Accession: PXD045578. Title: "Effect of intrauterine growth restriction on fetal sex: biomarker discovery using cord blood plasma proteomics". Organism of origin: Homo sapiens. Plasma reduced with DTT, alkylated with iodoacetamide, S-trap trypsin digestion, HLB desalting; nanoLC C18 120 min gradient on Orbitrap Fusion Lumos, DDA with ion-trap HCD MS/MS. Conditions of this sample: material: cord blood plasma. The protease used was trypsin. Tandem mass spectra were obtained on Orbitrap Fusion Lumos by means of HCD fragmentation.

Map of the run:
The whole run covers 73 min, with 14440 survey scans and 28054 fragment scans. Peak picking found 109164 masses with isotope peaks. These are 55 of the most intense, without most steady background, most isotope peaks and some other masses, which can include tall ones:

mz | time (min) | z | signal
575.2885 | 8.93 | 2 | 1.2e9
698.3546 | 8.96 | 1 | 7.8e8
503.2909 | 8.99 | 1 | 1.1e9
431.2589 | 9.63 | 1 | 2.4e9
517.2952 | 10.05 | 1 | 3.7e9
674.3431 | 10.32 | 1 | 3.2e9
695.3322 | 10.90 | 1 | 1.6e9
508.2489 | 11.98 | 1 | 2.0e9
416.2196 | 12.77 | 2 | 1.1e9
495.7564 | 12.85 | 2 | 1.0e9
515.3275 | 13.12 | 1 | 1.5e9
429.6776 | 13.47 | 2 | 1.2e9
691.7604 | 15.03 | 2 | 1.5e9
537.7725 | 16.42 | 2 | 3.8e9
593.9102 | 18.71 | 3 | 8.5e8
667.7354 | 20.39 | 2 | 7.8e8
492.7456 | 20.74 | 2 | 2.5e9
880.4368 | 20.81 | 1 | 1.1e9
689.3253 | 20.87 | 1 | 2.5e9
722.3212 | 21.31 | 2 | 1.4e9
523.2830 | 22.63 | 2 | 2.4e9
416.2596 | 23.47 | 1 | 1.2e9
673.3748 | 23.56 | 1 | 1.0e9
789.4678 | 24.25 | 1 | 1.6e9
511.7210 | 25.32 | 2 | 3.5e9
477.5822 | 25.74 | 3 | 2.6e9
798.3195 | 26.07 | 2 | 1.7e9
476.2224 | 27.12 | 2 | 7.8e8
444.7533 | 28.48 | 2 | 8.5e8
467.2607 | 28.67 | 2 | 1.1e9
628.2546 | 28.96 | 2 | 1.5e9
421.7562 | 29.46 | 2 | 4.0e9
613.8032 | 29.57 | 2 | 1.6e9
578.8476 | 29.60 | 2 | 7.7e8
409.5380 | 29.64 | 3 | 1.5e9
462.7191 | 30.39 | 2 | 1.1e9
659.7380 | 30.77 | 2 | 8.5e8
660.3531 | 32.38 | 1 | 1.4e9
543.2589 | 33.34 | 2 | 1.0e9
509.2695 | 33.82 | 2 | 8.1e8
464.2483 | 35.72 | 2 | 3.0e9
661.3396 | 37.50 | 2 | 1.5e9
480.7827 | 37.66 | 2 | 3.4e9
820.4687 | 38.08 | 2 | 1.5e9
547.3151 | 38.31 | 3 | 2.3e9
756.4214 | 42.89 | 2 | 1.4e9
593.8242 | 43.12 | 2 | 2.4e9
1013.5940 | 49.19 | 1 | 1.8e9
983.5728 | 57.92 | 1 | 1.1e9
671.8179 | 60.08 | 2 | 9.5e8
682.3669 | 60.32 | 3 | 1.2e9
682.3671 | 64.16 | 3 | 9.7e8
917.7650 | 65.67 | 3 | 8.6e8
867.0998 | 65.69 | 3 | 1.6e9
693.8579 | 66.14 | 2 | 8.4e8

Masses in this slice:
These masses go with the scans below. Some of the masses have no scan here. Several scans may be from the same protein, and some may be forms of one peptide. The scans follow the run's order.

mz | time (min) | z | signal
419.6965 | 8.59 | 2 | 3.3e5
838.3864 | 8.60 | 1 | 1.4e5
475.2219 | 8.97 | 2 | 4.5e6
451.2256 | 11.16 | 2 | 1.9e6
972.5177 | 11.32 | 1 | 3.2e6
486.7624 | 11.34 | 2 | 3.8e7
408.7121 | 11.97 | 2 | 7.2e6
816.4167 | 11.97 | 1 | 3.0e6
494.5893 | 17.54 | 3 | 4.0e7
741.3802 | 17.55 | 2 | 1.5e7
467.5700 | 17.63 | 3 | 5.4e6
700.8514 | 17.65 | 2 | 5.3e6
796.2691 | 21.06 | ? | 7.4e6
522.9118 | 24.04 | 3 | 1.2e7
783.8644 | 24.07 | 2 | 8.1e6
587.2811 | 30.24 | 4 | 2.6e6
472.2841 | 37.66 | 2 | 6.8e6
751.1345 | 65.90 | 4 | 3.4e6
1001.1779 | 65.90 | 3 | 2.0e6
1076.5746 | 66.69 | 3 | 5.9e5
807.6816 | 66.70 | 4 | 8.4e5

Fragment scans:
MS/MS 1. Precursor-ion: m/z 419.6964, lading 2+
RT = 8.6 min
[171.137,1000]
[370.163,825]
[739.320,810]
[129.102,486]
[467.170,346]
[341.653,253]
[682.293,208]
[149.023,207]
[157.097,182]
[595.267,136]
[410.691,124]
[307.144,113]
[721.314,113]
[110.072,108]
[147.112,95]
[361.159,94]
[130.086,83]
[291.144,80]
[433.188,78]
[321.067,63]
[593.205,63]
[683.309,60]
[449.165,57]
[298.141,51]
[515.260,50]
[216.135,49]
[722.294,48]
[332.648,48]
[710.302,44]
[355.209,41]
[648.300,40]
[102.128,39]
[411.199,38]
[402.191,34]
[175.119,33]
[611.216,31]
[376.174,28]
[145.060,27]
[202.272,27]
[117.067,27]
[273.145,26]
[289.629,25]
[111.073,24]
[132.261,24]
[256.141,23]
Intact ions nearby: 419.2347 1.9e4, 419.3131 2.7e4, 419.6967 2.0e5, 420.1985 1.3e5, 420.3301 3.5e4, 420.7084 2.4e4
Peptide call: VGSKC[Carbamidomethyl]C[Carbamidomethyl]K
How sure: 99%
Annotated peaks:
117.067,internal GS-CO
129.102,a2
130.086,y1-NH3
145.060,internal GS
147.112,y1
157.097,b2
216.135,a3
298.141,y4++
307.144,y2
321.067,internal C[Carbamidomethyl]C[Carbamidomethyl]
332.648,y5-H2O++
341.653,y5++
361.159,y6-H2O++
370.163,y6++
410.691,p-H2O++
433.188,internal GSKC[Carbamidomethyl]
449.165,y3-H2O
467.170,y3
595.267,y4
682.293,y5
721.314,y6-H2O
722.294,y6-NH3
739.320,y6

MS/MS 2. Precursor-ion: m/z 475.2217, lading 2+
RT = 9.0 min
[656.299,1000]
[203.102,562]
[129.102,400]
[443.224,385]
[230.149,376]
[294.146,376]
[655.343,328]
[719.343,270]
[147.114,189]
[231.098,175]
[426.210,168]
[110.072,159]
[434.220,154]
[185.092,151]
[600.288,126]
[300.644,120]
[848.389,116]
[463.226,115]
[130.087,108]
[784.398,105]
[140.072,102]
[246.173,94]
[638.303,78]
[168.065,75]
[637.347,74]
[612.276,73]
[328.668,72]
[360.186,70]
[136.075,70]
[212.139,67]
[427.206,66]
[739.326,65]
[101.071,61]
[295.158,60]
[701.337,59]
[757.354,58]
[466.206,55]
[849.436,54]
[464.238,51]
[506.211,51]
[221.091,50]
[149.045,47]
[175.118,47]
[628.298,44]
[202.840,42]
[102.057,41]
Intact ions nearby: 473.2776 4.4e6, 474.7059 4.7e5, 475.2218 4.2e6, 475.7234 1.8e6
Peptide call: TEGRPDM[Oxidation]K
How sure: 90%
Annotated peaks:
129.102,y1-H2O
130.087,y1-NH3
147.114,y1
203.102,a2
230.149,y2-CH4SO
231.098,b2
294.146,y2
360.186,y6++
426.210,b4-H2O
443.224,p-CH4SO++
656.299,b6
701.337,y6-H2O
719.343,y6
784.398,y7-CH4SO
848.389,y7

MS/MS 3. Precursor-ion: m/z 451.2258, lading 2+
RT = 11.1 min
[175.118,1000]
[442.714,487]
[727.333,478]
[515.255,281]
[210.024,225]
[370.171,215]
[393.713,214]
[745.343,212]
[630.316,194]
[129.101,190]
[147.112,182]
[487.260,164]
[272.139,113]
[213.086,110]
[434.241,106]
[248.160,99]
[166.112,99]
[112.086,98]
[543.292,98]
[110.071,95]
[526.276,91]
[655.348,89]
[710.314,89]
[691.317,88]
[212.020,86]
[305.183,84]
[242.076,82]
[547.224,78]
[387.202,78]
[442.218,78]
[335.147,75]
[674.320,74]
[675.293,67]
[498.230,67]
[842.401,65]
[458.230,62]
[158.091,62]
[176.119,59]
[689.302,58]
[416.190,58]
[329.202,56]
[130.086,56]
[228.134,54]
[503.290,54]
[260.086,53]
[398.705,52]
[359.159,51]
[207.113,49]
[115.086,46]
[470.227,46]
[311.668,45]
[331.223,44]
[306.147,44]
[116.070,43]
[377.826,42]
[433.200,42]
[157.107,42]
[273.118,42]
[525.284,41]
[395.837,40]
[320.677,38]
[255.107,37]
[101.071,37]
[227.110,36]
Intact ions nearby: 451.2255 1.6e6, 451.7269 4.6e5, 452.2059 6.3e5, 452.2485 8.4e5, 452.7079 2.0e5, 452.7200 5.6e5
Peptide call: RDSGVPDR
How sure: 99%
Annotated peaks:
112.086,immonium R-NH3
157.107,y1-H2O
158.091,y1-NH3
175.118,y1
176.119,y1 isotope
213.086,internal PD
242.076,internal DSG-H2O
255.107,b2-NH3
260.086,internal DSG
272.139,b2
273.118,y2-NH3
370.171,y3-NH3
387.202,y3
416.190,b4
442.218,p-H2O++
442.714,p-NH3++
487.260,a5
498.230,b5-NH3
515.255,b5
525.284,y5-H2O
543.292,y5
630.316,y6
710.314,b7-NH3
727.333,b7
745.343,y7

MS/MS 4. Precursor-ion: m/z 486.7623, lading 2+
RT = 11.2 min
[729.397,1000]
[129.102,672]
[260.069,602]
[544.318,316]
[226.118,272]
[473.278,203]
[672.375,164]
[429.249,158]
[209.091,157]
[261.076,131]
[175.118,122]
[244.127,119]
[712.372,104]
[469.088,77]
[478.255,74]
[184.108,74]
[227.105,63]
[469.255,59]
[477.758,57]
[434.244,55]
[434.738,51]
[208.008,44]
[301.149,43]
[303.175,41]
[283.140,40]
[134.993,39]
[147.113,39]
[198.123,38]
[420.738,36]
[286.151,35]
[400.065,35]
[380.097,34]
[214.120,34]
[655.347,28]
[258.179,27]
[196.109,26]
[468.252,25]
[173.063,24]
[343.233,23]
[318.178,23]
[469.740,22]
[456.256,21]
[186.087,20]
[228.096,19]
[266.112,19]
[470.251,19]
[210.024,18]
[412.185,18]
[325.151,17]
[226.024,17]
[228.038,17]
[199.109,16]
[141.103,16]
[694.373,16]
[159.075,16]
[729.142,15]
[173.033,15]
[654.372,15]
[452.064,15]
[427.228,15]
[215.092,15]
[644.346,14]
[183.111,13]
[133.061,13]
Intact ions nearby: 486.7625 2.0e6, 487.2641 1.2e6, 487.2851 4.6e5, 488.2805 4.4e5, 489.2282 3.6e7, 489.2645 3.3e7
Peptide call: DKGQAGLQR
How sure: 99%
Annotated peaks:
175.118,y1
186.087,internal GQ
226.118,b2-H2O
227.105,b2-NH3
244.127,b2
283.140,b3-H2O
286.151,y2-NH3
301.149,b3
303.175,y2
412.185,b4-NH3
420.738,y8-NH3++
429.249,y8++
456.256,y4-NH3
473.278,y4
477.758,p-H2O++
478.255,p-NH3++
544.318,y5
655.347,y6-NH3
672.375,y6
712.372,y7-NH3
729.397,y7

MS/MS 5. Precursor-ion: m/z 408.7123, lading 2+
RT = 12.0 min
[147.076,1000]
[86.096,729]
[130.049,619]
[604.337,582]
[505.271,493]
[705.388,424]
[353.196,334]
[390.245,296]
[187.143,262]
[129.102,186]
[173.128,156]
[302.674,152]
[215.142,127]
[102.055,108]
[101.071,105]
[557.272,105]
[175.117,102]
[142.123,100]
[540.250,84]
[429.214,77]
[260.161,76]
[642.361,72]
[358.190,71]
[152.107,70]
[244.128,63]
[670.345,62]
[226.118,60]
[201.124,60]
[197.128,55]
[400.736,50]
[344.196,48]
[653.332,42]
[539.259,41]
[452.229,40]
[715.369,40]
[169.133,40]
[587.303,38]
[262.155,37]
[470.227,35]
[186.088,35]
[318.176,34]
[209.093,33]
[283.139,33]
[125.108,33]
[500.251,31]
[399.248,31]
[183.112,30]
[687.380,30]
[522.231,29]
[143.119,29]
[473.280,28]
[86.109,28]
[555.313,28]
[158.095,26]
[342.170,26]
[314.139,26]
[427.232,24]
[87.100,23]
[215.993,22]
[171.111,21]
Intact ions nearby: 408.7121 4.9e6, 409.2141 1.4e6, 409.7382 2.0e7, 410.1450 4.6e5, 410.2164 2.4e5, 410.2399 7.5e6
Peptide call: DKGQAGLQ
How sure: 95%
Annotated peaks:
86.096,immonium L/I
87.100,immonium L/I isotope
101.071,immonium Q
130.049,y1-NH3
147.076,y1
226.118,b2-H2O
244.128,b2
260.161,y2
283.139,b3-H2O
429.214,b4
500.251,b5
539.259,b6-H2O
540.250,b6-NH3
557.272,b6
642.361,a7
653.332,b7-NH3
670.345,b7

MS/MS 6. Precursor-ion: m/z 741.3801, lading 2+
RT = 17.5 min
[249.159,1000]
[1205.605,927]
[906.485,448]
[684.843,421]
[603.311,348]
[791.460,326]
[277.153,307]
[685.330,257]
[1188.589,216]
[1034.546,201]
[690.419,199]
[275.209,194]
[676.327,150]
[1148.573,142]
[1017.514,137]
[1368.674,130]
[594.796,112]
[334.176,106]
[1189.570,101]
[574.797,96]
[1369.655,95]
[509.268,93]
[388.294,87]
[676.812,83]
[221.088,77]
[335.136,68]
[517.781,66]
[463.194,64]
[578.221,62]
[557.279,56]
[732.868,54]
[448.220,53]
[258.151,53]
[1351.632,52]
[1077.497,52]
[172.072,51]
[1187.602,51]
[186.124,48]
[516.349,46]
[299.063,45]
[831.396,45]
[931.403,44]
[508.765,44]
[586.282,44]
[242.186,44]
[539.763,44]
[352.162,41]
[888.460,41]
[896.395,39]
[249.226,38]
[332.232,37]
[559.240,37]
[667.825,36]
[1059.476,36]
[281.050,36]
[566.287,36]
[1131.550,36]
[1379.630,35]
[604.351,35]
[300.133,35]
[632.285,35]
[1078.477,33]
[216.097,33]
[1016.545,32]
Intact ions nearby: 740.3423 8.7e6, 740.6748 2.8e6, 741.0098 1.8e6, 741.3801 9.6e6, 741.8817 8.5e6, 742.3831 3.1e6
Peptide call: IYGNQDTSSQLKK
How sure: 99%
Annotated peaks:
172.072,internal GN
216.097,internal SQ
242.186,internal LK
249.159,a2
275.209,y2
277.153,b2
334.176,b3
335.136,internal YGN
388.294,y3
448.220,b4
463.194,internal YGNQ
508.765,y9-H2O++
509.268,y9-NH3++
516.349,y4
517.781,y9++
566.287,y10-NH3++
574.797,y10++
594.796,y11-NH3++
603.311,y11++
676.327,y12-NH3++
684.843,y12++
690.419,y6
732.868,p-NH3++
791.460,y7
906.485,y8
1016.545,y9-H2O
1017.514,y9-NH3
1034.546,y9
1131.550,y10-NH3
1148.573,y10
1187.602,y11-H2O
1188.589,y11-NH3
1189.570,b11-H2O
1205.605,y11
1351.632,y12-NH3
1368.674,y12

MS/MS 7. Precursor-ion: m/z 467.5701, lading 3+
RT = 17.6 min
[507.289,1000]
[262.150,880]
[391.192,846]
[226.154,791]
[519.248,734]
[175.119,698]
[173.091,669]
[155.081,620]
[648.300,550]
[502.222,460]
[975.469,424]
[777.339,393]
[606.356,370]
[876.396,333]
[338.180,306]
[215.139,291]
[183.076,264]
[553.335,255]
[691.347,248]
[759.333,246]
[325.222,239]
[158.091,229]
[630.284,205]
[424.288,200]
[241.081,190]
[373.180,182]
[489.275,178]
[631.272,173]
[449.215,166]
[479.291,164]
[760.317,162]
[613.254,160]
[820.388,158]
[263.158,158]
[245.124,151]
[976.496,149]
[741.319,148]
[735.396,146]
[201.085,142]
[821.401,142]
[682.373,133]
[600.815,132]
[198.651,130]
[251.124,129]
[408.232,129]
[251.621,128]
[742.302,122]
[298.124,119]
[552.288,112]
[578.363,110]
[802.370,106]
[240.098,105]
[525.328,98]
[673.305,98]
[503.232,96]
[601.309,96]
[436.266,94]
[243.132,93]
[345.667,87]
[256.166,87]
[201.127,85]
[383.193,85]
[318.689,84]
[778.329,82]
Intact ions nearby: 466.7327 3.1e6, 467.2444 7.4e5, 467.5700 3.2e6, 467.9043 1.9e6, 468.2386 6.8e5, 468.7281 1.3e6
Peptide call: EAPKVVEEQESR
How sure: 99%
Annotated peaks:
158.091,y1-NH3
173.091,a2
175.119,y1
183.076,b2-H2O
201.085,b2
226.154,internal PK
245.124,y2-NH3
251.124,y4-H2O++
251.621,y4-NH3++
262.150,y2
263.158,b5++
325.222,internal PKV
373.180,y3-H2O
391.192,y3
408.232,b4-H2O
424.288,internal PKVV
502.222,y4-NH3
507.289,b5-H2O
519.248,y4
552.288,y9++
553.335,internal PKVVE
600.815,y10++
606.356,b6-H2O
630.284,y5-H2O
631.272,y5-NH3
648.300,y5
682.373,internal PKVVEE
735.396,b7-H2O
759.333,y6-H2O
760.317,y6-NH3
777.339,y6
876.396,y7
975.469,y8

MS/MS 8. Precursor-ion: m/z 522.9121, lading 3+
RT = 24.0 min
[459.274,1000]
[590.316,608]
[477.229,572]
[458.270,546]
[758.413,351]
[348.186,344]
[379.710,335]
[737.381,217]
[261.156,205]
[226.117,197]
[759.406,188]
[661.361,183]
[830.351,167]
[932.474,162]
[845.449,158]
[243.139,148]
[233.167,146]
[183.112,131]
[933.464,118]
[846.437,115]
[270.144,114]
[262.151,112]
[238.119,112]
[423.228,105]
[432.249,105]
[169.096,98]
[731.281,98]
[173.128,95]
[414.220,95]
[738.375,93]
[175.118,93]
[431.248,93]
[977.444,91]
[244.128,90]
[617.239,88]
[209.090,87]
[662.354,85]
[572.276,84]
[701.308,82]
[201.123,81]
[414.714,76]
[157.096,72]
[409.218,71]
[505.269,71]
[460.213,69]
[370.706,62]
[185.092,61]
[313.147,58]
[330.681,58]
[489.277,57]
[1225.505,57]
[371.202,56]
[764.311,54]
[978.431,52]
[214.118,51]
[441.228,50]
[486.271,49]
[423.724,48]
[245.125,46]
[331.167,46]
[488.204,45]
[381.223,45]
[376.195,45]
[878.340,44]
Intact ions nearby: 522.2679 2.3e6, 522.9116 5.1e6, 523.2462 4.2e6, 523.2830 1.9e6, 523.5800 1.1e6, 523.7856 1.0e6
Peptide call: VNKDDEEFIESNK
How sure: 99%
Annotated peaks:
214.118,b2
244.128,y2-NH3
261.156,y2
348.186,y3
477.229,y4
590.316,y5
701.308,b6
737.381,y6
830.351,b7
977.444,y8-H2O
978.431,y8-NH3
1225.505,y10

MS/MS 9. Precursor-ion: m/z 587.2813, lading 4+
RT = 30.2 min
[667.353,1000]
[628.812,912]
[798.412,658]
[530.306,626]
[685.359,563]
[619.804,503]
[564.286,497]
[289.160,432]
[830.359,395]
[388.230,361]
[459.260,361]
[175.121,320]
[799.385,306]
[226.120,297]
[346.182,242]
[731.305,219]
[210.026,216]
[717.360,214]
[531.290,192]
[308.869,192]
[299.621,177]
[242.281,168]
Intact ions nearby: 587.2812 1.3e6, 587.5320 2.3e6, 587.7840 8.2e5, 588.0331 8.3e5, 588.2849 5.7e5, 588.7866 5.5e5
Peptide call: VNKDDEEFIESNKMHAINGR
How sure: 99%
Annotated peaks:
175.121,y1
346.182,y3
459.260,y4
530.306,y5
564.286,y10++
619.804,y11-H2O++
628.812,y11++
667.353,y6
685.359,y12++
798.412,y7
830.359,b7

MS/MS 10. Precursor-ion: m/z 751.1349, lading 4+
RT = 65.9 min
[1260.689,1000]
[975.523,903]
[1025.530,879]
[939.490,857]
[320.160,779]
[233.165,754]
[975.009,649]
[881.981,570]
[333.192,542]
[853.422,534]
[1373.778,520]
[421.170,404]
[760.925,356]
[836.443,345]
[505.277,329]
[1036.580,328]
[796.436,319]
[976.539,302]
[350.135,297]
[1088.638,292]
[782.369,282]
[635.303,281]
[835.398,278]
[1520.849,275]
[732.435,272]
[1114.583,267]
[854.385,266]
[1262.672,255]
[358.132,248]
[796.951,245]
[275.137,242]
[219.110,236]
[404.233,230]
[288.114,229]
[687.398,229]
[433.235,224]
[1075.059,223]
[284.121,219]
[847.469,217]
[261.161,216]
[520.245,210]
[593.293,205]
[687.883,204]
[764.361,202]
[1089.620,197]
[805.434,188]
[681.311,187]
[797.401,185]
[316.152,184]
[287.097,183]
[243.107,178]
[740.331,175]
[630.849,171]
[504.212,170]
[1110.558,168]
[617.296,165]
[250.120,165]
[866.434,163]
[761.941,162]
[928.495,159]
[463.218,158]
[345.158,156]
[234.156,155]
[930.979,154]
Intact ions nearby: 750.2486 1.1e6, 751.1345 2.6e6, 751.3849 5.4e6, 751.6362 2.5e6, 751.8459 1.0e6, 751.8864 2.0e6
Peptide call: TAFISDFAVTADGNAFIGDIKDKVTAWK
How sure: 99%
Annotated peaks:
219.110,internal AF
233.165,internal FI-CO
243.107,internal GNA
261.161,internal FI
287.097,internal DGN
316.152,internal ISD
320.160,b3
333.192,y2
350.135,internal SDF
358.132,internal ADGN
404.233,y3
421.170,internal SDFA
463.218,internal FISD
505.277,y4
617.296,b6-H2O
630.849,y11++
635.303,b6
687.398,y12++
732.435,y6
760.925,y13++
764.361,b7-H2O
782.369,b7
796.436,y14++
835.398,b8-H2O
847.469,y7
853.422,b8
881.981,y16++
930.979,y17-NH3++
939.490,y17++
975.009,y18++
1025.530,y19++
1075.059,y20++
1088.638,y9
1260.689,y11
1373.778,y12
1520.849,y13

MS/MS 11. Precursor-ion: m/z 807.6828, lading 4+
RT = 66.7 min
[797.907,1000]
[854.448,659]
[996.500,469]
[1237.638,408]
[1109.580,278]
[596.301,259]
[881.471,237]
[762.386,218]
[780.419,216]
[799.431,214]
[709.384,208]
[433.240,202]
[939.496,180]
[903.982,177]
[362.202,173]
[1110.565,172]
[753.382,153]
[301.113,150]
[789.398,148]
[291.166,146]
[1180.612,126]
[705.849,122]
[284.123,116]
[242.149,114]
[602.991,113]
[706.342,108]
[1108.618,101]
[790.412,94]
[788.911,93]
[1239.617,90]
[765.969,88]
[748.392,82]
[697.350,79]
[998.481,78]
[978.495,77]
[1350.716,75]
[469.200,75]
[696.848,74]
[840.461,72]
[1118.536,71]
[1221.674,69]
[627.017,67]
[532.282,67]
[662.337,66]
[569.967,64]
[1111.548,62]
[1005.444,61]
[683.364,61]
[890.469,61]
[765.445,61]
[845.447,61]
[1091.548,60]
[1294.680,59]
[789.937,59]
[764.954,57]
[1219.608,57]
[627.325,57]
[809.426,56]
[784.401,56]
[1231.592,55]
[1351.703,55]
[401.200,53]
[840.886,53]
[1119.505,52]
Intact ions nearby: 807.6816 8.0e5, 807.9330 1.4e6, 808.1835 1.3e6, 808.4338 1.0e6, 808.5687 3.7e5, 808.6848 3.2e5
Peptide call: NGESVKLHLETDSLALVALGALDTALYAAGSK
How sure: 99%
Annotated peaks:
242.149,internal ALG
291.166,y3
301.113,b3
362.202,y4
401.200,internal ALDT
433.240,y5
469.200,b5-H2O
569.967,b16+++
596.301,y6
602.991,b17+++
662.337,b12++
683.364,b20+++
696.848,b13-H2O++
697.350,b13-H2O++ isotope
705.849,b13++
709.384,y7
753.382,b14-H2O++
762.386,b14++
780.419,y8
788.911,b15-H2O++
789.398,b15-NH3++
797.907,b15++
840.461,b25+++
845.447,b16-H2O++
854.448,b16++
881.471,y9
903.982,b17++
939.496,b18++
978.495,y10-H2O
996.500,y10
1109.580,y11
1180.612,y12
1237.638,y13
1350.716,y14

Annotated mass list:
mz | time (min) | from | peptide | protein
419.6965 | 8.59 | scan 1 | VGSKC[Carbamidomethyl]C[Carbamidomethyl]K | ALB
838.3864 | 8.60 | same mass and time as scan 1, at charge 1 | VGSKC[Carbamidomethyl]C[Carbamidomethyl]K | ALB
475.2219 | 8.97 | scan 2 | TEGRPDM[Oxidation]K | APOM
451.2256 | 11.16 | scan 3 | RDSGVPDR | IGKV2-30
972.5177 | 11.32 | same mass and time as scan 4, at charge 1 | DKGQAGLQR | C4B (or a close relative)
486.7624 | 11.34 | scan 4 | DKGQAGLQR | C4B (or a close relative)
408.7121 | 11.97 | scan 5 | DKGQAGLQ | C4B (or a close relative)
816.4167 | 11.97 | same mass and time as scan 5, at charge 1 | DKGQAGLQ | C4B (or a close relative)
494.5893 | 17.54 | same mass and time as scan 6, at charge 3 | IYGNQDTSSQLKK | ITIH2
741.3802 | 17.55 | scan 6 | IYGNQDTSSQLKK | ITIH2
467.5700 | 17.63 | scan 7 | EAPKVVEEQESR | C4B (or a close relative)
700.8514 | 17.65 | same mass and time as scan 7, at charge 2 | EAPKVVEEQESR | C4B (or a close relative)
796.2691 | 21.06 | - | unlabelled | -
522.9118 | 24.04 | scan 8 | VNKDDEEFIESNK | CP
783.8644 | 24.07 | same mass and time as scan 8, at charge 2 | VNKDDEEFIESNK | CP
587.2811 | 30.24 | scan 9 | VNKDDEEFIESNKMHAINGR | CP
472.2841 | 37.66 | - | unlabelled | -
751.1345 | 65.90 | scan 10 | TAFISDFAVTADGNAFIGDIKDKVTAWK | ITIH1
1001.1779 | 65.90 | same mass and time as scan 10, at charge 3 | TAFISDFAVTADGNAFIGDIKDKVTAWK | ITIH1
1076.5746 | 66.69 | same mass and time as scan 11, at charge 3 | NGESVKLHLETDSLALVALGALDTALYAAGSK | C4B (or a close relative)
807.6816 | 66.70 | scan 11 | NGESVKLHLETDSLALVALGALDTALYAAGSK | C4B (or a close relative)

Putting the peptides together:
- Scans 4, 5, 7 and 11: 4 peptides of Complement C4-B (C4B, P0C0L5). These scans cover residues 583-614, 748-756 and 1454-1465 of its 1744 residues. Each could also come from a close relative.
- Scans 8 and 9: 2 peptides of Ceruloplasmin (CP, P00450). These scans cover residues 945-964 of its 1065 residues.